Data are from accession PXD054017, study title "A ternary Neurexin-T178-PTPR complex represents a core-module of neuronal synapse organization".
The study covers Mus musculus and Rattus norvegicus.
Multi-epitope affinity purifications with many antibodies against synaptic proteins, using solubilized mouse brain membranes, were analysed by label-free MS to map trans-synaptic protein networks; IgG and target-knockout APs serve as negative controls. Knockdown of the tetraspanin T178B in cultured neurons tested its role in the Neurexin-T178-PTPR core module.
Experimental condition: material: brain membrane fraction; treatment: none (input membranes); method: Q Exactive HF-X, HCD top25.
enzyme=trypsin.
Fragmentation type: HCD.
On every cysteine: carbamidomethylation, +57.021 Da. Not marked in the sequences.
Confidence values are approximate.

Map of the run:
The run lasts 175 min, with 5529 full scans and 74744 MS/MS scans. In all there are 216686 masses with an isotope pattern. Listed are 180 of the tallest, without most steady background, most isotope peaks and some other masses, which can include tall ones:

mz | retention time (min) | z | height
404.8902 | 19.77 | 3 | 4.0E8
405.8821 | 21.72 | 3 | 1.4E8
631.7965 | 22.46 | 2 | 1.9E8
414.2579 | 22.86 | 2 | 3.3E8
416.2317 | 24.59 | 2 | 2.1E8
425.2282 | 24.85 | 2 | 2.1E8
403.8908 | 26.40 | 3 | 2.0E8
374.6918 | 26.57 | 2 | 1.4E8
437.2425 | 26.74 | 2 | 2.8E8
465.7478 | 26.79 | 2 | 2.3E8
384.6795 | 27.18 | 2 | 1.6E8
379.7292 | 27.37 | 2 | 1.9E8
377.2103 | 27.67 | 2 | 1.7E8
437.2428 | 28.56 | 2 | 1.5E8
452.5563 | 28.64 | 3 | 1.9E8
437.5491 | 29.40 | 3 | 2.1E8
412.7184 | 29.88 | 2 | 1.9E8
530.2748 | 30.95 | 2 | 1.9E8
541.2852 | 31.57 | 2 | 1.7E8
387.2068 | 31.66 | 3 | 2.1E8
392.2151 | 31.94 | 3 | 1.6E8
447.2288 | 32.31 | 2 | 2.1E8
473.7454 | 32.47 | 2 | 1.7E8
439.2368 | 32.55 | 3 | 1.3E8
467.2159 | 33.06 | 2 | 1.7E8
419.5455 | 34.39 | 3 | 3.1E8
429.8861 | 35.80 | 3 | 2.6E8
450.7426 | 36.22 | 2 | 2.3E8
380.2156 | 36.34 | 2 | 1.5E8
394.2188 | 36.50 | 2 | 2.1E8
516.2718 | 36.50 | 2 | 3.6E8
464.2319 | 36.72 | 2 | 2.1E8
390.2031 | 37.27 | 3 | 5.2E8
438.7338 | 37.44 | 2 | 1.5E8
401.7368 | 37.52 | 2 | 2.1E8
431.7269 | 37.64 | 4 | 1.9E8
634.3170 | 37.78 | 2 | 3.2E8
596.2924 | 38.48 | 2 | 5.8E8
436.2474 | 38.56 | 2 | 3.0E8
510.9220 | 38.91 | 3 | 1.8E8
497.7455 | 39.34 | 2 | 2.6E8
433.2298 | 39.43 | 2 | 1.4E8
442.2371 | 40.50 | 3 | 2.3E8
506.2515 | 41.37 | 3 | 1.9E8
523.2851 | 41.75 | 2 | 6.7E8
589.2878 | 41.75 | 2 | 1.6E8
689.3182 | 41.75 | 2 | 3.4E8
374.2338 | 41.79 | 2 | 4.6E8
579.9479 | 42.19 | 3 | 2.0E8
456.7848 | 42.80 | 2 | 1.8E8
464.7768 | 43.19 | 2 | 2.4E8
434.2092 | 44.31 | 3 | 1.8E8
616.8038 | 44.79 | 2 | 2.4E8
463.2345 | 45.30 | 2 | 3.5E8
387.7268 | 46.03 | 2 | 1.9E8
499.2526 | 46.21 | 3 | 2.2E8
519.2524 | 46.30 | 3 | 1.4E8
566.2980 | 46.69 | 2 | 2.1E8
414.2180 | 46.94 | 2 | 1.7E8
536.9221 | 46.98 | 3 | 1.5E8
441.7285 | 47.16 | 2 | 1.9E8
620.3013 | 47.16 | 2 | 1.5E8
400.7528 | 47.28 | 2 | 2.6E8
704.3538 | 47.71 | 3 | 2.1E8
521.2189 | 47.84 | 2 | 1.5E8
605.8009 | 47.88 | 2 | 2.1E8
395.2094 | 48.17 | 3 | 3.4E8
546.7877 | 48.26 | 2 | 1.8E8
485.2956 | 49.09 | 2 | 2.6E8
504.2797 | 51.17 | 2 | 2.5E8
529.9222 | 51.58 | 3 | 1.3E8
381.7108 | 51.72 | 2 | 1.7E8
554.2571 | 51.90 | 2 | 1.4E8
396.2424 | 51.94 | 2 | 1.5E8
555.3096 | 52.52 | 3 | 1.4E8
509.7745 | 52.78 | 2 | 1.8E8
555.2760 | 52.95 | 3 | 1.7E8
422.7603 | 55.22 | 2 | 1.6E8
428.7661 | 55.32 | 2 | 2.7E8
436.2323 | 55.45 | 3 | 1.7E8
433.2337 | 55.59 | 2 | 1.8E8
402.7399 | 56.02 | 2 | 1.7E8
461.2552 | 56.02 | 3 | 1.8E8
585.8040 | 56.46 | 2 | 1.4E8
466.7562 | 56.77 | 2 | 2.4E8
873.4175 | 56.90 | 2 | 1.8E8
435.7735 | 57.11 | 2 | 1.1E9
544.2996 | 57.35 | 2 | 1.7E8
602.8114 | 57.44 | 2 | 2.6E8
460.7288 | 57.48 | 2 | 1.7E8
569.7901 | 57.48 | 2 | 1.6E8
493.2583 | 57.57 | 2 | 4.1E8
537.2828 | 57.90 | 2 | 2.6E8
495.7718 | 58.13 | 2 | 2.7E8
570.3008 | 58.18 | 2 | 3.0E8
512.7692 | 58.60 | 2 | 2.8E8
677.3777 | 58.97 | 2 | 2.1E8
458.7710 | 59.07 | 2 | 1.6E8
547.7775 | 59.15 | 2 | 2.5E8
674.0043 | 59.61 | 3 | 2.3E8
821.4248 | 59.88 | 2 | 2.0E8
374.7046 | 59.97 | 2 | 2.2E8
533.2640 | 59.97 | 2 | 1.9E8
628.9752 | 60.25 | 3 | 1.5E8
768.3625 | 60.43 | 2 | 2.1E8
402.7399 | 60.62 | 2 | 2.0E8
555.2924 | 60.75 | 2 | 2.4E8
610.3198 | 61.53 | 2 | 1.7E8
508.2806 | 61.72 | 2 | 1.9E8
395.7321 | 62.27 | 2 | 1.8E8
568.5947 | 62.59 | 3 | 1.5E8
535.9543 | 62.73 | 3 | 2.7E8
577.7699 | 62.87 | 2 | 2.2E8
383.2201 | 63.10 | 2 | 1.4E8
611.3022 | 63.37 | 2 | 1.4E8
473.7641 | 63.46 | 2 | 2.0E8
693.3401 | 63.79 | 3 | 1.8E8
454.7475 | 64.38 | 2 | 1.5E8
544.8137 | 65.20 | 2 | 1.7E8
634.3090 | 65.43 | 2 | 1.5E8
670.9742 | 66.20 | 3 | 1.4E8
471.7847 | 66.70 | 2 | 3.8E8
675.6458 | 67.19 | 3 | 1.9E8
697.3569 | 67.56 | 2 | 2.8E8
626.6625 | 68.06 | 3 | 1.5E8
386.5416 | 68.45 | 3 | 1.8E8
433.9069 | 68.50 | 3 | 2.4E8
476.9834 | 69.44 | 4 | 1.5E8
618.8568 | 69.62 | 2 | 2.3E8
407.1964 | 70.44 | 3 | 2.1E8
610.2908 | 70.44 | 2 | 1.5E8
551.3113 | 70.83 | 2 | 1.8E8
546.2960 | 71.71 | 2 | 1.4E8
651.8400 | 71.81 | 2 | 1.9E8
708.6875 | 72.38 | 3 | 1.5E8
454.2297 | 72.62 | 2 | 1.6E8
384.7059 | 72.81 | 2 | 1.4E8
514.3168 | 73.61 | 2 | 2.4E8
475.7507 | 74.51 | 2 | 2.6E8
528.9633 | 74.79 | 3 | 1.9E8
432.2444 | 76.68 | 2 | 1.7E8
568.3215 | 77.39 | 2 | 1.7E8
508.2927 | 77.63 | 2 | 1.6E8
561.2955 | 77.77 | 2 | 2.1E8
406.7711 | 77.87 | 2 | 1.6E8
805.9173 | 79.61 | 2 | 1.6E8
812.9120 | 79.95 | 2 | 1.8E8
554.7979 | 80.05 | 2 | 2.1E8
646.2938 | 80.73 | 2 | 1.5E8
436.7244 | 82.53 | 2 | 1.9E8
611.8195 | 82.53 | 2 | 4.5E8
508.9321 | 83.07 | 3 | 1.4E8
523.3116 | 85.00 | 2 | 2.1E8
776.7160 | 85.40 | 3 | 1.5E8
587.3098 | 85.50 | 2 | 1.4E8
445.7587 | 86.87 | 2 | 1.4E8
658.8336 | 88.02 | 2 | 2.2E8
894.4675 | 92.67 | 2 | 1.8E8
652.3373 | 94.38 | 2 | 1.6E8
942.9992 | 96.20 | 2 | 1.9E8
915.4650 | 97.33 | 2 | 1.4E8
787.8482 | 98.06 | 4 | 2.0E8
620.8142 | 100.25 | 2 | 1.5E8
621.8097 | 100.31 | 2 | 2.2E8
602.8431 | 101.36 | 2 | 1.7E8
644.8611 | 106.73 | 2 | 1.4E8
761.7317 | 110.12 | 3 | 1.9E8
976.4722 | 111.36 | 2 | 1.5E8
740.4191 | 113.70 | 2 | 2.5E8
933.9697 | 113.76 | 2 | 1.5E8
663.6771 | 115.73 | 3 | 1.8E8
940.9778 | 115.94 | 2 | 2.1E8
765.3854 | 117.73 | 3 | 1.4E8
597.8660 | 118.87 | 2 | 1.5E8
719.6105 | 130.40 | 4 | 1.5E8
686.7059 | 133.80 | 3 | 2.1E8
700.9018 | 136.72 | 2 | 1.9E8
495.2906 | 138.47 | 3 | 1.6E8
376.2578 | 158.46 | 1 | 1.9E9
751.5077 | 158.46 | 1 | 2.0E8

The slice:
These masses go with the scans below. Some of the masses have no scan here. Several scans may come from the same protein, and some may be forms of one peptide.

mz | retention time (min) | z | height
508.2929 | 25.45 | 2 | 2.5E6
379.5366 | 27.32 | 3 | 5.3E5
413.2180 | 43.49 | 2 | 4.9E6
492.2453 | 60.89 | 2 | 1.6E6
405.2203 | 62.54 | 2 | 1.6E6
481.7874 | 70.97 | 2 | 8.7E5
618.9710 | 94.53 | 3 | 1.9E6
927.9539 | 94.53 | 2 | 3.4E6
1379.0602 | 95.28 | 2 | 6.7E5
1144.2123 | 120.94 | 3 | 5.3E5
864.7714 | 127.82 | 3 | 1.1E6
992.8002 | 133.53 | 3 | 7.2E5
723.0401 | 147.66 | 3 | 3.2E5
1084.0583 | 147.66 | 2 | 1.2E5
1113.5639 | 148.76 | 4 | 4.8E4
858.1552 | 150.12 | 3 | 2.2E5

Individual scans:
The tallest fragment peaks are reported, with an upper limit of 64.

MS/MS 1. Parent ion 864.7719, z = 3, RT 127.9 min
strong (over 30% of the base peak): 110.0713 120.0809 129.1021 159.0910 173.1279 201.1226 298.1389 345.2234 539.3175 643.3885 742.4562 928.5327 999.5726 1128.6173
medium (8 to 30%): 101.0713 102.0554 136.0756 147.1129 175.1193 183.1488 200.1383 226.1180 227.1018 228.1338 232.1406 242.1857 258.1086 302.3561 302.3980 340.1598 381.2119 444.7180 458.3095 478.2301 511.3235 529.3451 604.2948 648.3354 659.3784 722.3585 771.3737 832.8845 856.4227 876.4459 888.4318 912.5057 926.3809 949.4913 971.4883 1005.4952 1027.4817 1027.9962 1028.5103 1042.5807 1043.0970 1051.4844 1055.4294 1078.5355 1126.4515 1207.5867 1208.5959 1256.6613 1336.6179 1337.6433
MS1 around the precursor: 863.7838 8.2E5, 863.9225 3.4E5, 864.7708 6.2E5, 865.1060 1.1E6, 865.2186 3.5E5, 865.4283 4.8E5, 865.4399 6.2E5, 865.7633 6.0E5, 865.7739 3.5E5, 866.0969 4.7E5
Top candidate: KLPEAPPSEEEEQEAWVNALLGR (prob. 0.99)
Source protein: Testis-expressed protein 2 (Tex2, Q6ZPJ0)
Assignments:
ion	m/z
y1+	175.1193
y2+	232.1406
y3+	345.2234
y4+	458.3095
y5+	529.3451
y6+	643.3885
y7+	742.4562
y8+	928.5327
y9+	999.5726
y10+	1128.6173
y11+	1256.6613
y18++	1027.4817
b2+	242.1857
b5+	539.3175
b9+	949.4913
b10+	1078.5355
b11+	1207.5867
b11++	604.2948
b12+	1336.6179
b15++	832.8845
a5+	511.3235
int PE	227.1018
int EQ	258.1086
int PEA	298.1389
imm. Q	101.0713
imm. E	102.0554
imm. W	159.0910
y18++ isotope	1027.9962
y18++ 2nd isotope	1028.5103
b12+ isotope	1337.6433

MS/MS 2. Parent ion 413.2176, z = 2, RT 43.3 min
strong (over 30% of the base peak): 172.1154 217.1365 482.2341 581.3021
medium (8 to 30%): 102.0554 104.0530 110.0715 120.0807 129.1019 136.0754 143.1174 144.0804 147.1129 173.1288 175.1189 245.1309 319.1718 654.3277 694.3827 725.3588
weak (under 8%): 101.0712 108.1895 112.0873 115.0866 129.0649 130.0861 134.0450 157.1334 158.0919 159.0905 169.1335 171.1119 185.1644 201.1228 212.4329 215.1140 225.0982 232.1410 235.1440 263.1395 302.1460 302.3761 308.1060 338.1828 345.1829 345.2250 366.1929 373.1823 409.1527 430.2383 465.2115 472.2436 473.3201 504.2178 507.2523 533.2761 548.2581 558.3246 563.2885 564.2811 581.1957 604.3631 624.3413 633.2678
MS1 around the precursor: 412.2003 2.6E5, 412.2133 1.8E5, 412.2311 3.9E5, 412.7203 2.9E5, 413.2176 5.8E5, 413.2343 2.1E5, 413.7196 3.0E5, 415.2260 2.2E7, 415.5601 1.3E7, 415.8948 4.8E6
Top candidate: MIVYSGR (prob. 0.99)
Source protein: Seizure 6-like protein (Sez6l, Q6P1D5)
Assignments:
ion	m/z
y1+	175.1189
y2+	232.1410
y3+	319.1718
y4+	482.2341
y5+	581.3021
y6+	694.3827
b2+	245.1309
y1-NH3+	158.0919
y2-NH3+	215.1140
y3-NH3+	302.1460
y4-NH3+	465.2115
y5-H2O+	563.2885
y5-NH3+	564.2811
a2+	217.1365
int VY-CO	235.1440
int VY	263.1395
imm. M	104.0530
imm. R-NH3	112.0873
imm. Y	136.0754

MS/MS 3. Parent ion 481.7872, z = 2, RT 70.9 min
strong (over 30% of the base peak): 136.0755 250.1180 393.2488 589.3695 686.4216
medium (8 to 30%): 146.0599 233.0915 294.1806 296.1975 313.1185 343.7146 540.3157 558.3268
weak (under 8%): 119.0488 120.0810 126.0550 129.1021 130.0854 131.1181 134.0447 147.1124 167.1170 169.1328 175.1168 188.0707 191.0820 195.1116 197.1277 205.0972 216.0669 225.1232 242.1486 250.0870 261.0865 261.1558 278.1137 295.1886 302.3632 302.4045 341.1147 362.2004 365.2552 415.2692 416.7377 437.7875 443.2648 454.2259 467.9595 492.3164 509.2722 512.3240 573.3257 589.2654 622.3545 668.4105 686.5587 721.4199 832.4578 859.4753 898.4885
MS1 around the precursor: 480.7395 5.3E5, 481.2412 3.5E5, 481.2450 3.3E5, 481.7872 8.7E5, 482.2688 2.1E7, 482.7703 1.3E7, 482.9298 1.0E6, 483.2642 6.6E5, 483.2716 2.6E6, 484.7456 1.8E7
Top candidate: IQVIFTGGK (prob. 0.90)
Source protein: Asc-type amino acid transporter 1 (Slc7a10, P63115)
Assignments:
ion	m/z
y1+	147.1124
y3+	261.1558
y4+	362.2004
y5+	509.2722
y6+	622.3545
y7+	721.4199
b2+	242.1486
y1-H2O+	129.1021
y1-NH3+	130.0854
y8-NH3+	832.4578
y8-NH3++	416.7377
b2-NH3+	225.1232
imm. F	120.0810

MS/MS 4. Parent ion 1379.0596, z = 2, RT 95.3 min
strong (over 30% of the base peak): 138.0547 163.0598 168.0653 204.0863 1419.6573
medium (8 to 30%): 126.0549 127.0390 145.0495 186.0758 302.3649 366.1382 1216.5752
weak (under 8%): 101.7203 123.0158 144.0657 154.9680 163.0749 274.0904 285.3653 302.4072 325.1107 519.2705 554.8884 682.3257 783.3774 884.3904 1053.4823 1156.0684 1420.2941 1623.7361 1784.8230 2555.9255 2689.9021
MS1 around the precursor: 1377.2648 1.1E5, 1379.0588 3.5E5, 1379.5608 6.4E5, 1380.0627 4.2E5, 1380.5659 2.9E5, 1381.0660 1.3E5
Top candidate: none found

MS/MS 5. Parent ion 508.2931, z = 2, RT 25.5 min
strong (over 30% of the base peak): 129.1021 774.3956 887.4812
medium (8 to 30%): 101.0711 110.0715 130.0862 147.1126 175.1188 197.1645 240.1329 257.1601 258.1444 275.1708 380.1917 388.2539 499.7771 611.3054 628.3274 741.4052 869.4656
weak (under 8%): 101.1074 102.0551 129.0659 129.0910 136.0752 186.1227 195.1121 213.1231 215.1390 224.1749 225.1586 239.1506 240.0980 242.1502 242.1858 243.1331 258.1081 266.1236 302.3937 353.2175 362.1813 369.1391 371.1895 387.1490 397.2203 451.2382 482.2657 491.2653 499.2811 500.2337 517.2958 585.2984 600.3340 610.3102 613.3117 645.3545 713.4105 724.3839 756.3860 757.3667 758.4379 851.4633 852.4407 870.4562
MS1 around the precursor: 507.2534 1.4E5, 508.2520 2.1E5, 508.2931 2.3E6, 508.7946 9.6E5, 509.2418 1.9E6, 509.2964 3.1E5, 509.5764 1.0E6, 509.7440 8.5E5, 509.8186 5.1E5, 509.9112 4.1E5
Top candidate: KLEQELQK (prob. 0.99)
Source protein: Testis-expressed protein 2 (Tex2, Q6ZPJ0)
Assignments:
ion	m/z
y1+	147.1126
y2+	275.1708
y3+	388.2539
y4+	517.2958
y5+	645.3545
y6+	774.3956
y7+	887.4812
b2+	242.1858
b4+	499.2811
b5+	628.3274
b6+	741.4052
b7+	869.4656
y1-H2O+	129.1021
y1-NH3+	130.0862
y2-H2O+	257.1601
y2-NH3+	258.1444
y6-H2O+	756.3860
y6-NH3+	757.3667
y7-NH3+	870.4562
b2-H2O+	224.1749
b2-NH3+	225.1586
b3-H2O+	353.2175
b4-NH3+	482.2657
b5-H2O+	610.3102
b5-NH3+	611.3054
b6-NH3+	724.3839
b7-H2O+	851.4633
b7-NH3+	852.4407
a1+	101.1074
a5+	600.3340
a6+	713.4105
p-NH3++	499.7771
int LE-CO	215.1390
int EQ-H2O	240.0980
int LQ	242.1502
int LE	243.1331
int EQ	258.1081
int EQE-H2O	369.1391
int LEQ	371.1895
int EQE	387.1490
int LEQE	500.2337
imm. Q	101.0711
imm. E	102.0551

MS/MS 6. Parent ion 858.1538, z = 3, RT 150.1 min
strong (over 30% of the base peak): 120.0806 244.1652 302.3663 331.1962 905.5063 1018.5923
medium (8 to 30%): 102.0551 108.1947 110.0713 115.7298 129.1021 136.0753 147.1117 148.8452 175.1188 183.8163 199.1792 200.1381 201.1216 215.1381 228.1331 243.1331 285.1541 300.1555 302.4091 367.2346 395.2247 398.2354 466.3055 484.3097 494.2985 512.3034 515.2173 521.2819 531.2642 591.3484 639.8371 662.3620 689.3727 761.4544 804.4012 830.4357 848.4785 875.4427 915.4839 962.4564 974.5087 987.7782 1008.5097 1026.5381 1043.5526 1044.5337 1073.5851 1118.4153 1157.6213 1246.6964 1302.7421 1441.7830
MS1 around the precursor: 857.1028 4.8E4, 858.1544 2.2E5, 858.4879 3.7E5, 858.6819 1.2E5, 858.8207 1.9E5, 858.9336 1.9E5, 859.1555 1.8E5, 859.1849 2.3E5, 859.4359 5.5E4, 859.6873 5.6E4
Top candidate: EIGLVSACTIIIGNIIGSGIFISPK (prob. 0.99)
Source protein: Asc-type amino acid transporter 1 (Slc7a10, P63115)
Assignments:
ion	m/z
y1+	147.1117
y2+	244.1652
y3+	331.1962
y5+	591.3484
y7+	761.4544
y8+	848.4785
y9+	905.5063
y10+	1018.5923
y13+	1302.7421
b2+	243.1331
b3+	300.1555
b5+	512.3034
b10+	1044.5337
b11+	1157.6213
b14+	1441.7830
y1-H2O+	129.1021
b4-H2O+	395.2247
b5-H2O+	494.2985
b10-H2O+	1026.5381
a1+	102.0551
a2+	215.1381
a5+	484.3097
int NI-CO	200.1381
int IS	201.1216
int NI	228.1331
int IGN	285.1541
int IIGN	398.2354
imm. F	120.0806

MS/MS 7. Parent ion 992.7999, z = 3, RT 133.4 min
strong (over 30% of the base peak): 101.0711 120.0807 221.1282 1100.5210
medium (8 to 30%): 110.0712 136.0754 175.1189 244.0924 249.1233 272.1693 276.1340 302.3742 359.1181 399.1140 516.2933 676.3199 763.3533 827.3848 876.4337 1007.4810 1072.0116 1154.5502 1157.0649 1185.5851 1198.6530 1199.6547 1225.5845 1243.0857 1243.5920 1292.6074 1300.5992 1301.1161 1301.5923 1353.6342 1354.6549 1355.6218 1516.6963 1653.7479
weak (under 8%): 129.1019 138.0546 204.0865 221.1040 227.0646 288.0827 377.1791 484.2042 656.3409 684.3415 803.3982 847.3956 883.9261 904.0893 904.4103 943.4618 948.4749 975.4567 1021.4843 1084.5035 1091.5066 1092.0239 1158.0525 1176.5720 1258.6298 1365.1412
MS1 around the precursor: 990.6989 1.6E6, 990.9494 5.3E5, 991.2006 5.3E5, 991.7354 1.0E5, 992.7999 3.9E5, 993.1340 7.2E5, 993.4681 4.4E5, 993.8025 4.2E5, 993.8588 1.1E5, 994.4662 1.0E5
Top candidate: TFQDDGLGTFQLHYQAFMLSCPFPR (prob. 0.99)
Source protein: Seizure 6-like protein (Sez6l, Q6P1D5)
Assignments:
ion	m/z
y1+	175.1189
y2+	272.1693
y4+	516.2933
y5+	676.3199
y6+	763.3533
y7+	876.4337
y8+	1007.4810
y9+	1154.5502
y10+	1225.5845
y11+	1353.6342
y12+	1516.6963
y13+	1653.7479
y13++	827.3848
y14++	883.9261
y16++	1021.4843
y17++	1072.0116
y18++	1100.5210
y19++	1157.0649
y20++	1185.5851
y21++	1243.0857
y22++	1300.5992
b2+	249.1233
b3+	377.1791
y18-H2O++	1091.5066
y18-NH3++	1092.0239
y20-H2O++	1176.5720
y23-H2O++	1355.6218
a2+	221.1282
int QD	244.0924
int FQ	276.1340
int DDG	288.0827
int QDD	359.1181
imm. Q	101.0711
imm. H	110.0712
imm. F	120.0807
imm. Y	136.0754
y21++ isotope	1243.5920
y22++ isotope	1301.1161
y11+ isotope	1354.6549

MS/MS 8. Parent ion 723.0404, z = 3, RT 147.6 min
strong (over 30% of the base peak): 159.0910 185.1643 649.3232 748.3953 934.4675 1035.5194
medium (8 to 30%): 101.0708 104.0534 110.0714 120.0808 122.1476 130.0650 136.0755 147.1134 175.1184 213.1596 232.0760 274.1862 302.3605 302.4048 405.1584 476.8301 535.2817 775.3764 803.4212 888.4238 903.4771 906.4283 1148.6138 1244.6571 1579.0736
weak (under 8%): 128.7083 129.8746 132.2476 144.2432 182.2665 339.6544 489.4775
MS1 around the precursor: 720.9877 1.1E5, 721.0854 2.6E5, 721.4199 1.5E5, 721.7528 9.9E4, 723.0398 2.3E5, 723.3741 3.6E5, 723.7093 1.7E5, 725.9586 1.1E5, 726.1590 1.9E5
Top candidate: VLSMACLMLLTWVNSSSVR (prob. 0.99)
Source protein: Asc-type amino acid transporter 1 (Slc7a10, P63115)
Assignments:
ion	m/z
y1+	175.1184
y2+	274.1862
y5+	535.2817
y6+	649.3232
y7+	748.3953
y8+	934.4675
y9+	1035.5194
y10+	1148.6138
b2+	213.1596
b7+	775.3764
b8+	906.4283
y11-NH3+	1244.6571
b8-H2O+	888.4238
a2+	185.1643
int AC	232.0760
int CLM	405.1584
imm. M	104.0534
imm. W	159.0910

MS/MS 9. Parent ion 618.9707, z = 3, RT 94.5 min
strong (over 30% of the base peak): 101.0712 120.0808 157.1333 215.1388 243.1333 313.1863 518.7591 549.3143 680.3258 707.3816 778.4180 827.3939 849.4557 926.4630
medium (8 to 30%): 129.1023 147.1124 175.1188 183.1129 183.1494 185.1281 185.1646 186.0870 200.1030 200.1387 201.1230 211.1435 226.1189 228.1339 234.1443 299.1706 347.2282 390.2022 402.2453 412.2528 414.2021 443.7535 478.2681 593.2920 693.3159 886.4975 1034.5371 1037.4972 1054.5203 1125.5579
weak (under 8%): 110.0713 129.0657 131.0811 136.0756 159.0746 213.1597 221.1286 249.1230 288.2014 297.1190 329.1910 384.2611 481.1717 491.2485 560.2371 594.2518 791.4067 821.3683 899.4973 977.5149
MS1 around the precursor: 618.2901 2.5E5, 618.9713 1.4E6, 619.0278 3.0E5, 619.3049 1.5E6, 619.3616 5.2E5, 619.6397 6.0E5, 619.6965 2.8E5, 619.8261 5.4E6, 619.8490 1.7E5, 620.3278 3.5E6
Top candidate: IEFTSDQGQAASAFNIR (prob. 0.99)
Source protein: Seizure 6-like protein (Sez6l, Q6P1D5)
Assignments:
ion	m/z
y1+	175.1188
y2+	288.2014
y3+	402.2453
y4+	549.3143
y6+	707.3816
y7+	778.4180
y8+	849.4557
y9+	977.5149
y10+	1034.5371
b2+	243.1333
b3+	390.2022
b4+	491.2485
b7+	821.3683
a2+	215.1388
imm. Q	101.0712
imm. F	120.0808
Probably co-isolated: LAQVFSDMISK, 2+, precursor 619.83. Ions: y1+ 147.1124, b2+ 185.1281, y2+ 234.1443, b3+ 313.1863, y3+ 347.2282, b4+ 412.2528, y4+ 478.2681, y5+ 593.2920, y6+ 680.3258, y7+ 827.3939, y8+ 926.4630, y9+ 1054.5203, y10+ 1125.5579

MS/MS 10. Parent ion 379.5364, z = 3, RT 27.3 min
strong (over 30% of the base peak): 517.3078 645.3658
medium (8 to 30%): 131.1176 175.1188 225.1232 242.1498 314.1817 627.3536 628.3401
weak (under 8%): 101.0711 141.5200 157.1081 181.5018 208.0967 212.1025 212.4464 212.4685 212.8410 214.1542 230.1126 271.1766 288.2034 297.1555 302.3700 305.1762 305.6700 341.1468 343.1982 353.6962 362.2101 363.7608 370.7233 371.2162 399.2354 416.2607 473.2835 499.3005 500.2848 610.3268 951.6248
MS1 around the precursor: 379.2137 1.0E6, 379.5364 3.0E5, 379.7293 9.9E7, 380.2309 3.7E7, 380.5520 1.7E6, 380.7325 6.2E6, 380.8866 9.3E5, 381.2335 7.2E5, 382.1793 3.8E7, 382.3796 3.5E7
Top candidate: no reliable match

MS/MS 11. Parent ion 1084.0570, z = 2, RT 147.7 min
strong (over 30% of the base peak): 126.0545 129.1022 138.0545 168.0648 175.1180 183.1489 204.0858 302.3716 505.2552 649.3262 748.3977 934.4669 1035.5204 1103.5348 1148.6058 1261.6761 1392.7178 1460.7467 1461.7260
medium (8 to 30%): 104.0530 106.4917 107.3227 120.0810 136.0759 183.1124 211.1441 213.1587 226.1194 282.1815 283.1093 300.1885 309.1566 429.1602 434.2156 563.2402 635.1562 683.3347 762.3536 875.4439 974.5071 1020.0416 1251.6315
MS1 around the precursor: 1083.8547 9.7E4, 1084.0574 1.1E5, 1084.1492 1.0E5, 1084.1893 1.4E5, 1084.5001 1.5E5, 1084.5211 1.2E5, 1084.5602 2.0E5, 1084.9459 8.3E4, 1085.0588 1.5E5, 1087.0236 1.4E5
Same neutral mass as scan 8, at another charge and at about the same time. Recurring here: that scan's b2+, y1+, y6+, y7+, y8+, y9+ and y10+.
Top candidate: VLSMACLMLLTWVNSSSVR (prob. 0.99)
Source protein: Asc-type amino acid transporter 1 (Slc7a10, P63115)
Assignments:
ion	m/z
y1+	175.1180
y6+	649.3262
y7+	748.3977
y8+	934.4669
y9+	1035.5204
y10+	1148.6058
y11+	1261.6761
y12+	1392.7178
b2+	213.1587
b3+	300.1885
b3-H2O+	282.1815
imm. M	104.0530

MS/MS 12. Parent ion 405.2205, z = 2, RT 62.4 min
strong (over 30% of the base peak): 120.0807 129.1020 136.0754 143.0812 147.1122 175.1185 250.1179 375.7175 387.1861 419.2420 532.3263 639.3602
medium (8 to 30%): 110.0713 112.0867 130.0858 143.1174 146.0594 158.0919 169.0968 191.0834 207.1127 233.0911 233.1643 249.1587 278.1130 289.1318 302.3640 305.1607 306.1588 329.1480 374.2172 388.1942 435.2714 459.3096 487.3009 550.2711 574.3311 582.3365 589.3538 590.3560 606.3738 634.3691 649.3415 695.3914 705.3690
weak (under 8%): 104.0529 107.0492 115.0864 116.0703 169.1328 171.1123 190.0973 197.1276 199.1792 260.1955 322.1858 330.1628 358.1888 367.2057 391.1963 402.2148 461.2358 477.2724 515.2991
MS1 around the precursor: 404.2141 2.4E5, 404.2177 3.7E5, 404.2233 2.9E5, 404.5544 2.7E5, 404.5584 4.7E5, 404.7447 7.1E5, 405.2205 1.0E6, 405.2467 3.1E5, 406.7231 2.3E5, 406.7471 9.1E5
Top candidate: no reliable match

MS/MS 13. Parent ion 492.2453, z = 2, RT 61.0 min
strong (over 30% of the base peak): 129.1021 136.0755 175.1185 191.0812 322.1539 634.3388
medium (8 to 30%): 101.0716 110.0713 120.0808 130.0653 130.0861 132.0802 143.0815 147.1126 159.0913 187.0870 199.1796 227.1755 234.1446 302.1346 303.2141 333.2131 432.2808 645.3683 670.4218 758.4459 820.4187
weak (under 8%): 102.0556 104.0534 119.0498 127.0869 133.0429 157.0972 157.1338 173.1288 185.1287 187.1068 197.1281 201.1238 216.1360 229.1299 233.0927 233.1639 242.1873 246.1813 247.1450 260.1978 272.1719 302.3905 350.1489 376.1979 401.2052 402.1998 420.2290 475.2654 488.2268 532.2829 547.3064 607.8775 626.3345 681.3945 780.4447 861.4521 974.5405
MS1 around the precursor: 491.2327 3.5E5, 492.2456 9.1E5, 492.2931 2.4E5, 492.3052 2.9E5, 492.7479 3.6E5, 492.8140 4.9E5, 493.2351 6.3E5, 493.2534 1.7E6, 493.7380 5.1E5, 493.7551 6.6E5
Top candidate: YWSDVVSK (prob. 0.99)
Source protein: Testis-expressed protein 2 (Tex2, Q6ZPJ0)
Assignments:
ion	m/z
y1+	147.1126
y2+	234.1446
y3+	333.2131
y4+	432.2808
y5+	547.3064
y6+	634.3388
y7+	820.4187
b2+	350.1489
y1-H2O+	129.1021
y1-NH3+	130.0861
y2-H2O+	216.1360
y7-NH3++	402.1998
a2+	322.1539
int VS	187.1068
int SDV	302.1346
int SDVV	401.2052
imm. Y	136.0755
imm. W	159.0913

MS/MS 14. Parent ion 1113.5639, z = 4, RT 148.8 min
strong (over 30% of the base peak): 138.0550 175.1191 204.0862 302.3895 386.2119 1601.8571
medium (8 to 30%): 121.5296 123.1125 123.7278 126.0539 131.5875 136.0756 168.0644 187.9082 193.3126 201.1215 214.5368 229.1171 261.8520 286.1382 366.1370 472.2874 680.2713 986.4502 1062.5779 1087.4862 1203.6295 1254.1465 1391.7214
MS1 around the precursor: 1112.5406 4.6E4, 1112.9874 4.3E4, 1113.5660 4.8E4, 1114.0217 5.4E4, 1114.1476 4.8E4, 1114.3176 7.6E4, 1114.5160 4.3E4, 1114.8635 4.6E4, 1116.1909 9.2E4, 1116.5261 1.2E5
Top candidate: CLFTAQHITDVLHRCPTVLQEDPNELEYKFQPVPLSR (prob. 0.60); else another sequence or form (prob. 0.40)
Source protein: Mitochondrial transcription termination factor 4 (Mterf4, D3Z3A2), if the peptide is right
Assignments:
ion	m/z
y1+	175.1191
y4+	472.2874
imm. Y	136.0756

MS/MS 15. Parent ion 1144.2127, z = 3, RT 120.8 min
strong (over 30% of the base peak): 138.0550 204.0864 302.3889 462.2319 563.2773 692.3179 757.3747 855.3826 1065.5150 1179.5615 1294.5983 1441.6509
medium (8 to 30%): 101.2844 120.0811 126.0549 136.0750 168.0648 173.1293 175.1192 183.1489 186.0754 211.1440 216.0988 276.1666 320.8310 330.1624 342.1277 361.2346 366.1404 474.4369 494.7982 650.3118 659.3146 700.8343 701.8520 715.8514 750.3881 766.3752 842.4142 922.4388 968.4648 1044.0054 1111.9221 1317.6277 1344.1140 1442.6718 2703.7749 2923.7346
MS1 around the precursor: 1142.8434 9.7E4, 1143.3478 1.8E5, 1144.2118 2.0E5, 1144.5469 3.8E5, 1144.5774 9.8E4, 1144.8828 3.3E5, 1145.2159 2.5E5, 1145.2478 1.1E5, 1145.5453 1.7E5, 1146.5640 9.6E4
Top candidate: LPLMYSHPYSQITVETEFDNPIYETGETR (prob. 0.99)
Source protein: Seizure 6-like protein (Sez6l, Q6P1D5)
Assignments:
ion	m/z
y1+	175.1192
y2+	276.1666
y4+	462.2319
y5+	563.2773
y6+	692.3179
y7+	855.3826
y8+	968.4648
y9+	1065.5150
y10+	1179.5615
y11+	1294.5983
y12+	1441.6509
b2+	211.1440
b7+	842.4142
b11+	1317.6277
b11++	659.3146
b12++	715.8514
b13++	766.3752
b11-H2O++	650.3118
b13-H2O++	757.3747
b16-NH3++	922.4388
a2+	183.1489
int SQ	216.0988
int TVE	330.1624
imm. F	120.0811
imm. Y	136.0750
y12+ isotope	1442.6718

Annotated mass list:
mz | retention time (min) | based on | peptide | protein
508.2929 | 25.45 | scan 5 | KLEQELQK | Tex2
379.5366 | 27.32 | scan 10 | not assigned | -
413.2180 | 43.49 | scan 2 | MIVYSGR | Sez6l
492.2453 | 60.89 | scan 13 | YWSDVVSK | Tex2
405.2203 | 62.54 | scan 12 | not assigned | -
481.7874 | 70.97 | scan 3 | IQVIFTGGK | Slc7a10
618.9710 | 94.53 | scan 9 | IEFTSDQGQAASAFNIR | Sez6l
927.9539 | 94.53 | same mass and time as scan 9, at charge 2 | IEFTSDQGQAASAFNIR | Sez6l
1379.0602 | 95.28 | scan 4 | not assigned | -
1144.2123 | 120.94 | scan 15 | LPLMYSHPYSQITVETEFDNPIYETGETR | Sez6l
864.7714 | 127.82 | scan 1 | KLPEAPPSEEEEQEAWVNALLGR | Tex2
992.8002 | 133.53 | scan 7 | TFQDDGLGTFQLHYQAFMLSCPFPR | Sez6l
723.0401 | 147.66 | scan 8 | VLSMACLMLLTWVNSSSVR | Slc7a10
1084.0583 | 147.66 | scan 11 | VLSMACLMLLTWVNSSSVR | Slc7a10
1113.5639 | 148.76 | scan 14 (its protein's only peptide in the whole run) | CLFTAQHITDVLHRCPTVLQEDPNELEYKFQPVPLSR (uncertain) | Mterf4, if the peptide is right (rests on one peptide)
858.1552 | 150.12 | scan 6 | EIGLVSACTIIIGNIIGSGIFISPK | Slc7a10

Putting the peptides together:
- Scans 1, 5 and 13: 3 peptides of Testis-expressed protein 2 (Tex2, Q6ZPJ0). These scans cover residues 809-831, 841-848 and 1082-1089 of its 1128 residues.
- Scans 2, 7, 9 and 15: 4 peptides of Seizure 6-like protein (Sez6l, Q6P1D5). These scans cover residues 313-337, 446-452, 482-498 and 929-957 of its 963 residues.
- Scans 3, 6, 8 and 11: 3 peptides of Asc-type amino acid transporter 1 (Slc7a10, P63115). These scans cover residues 45-69, 169-187 and 192-200 of its 530 residues.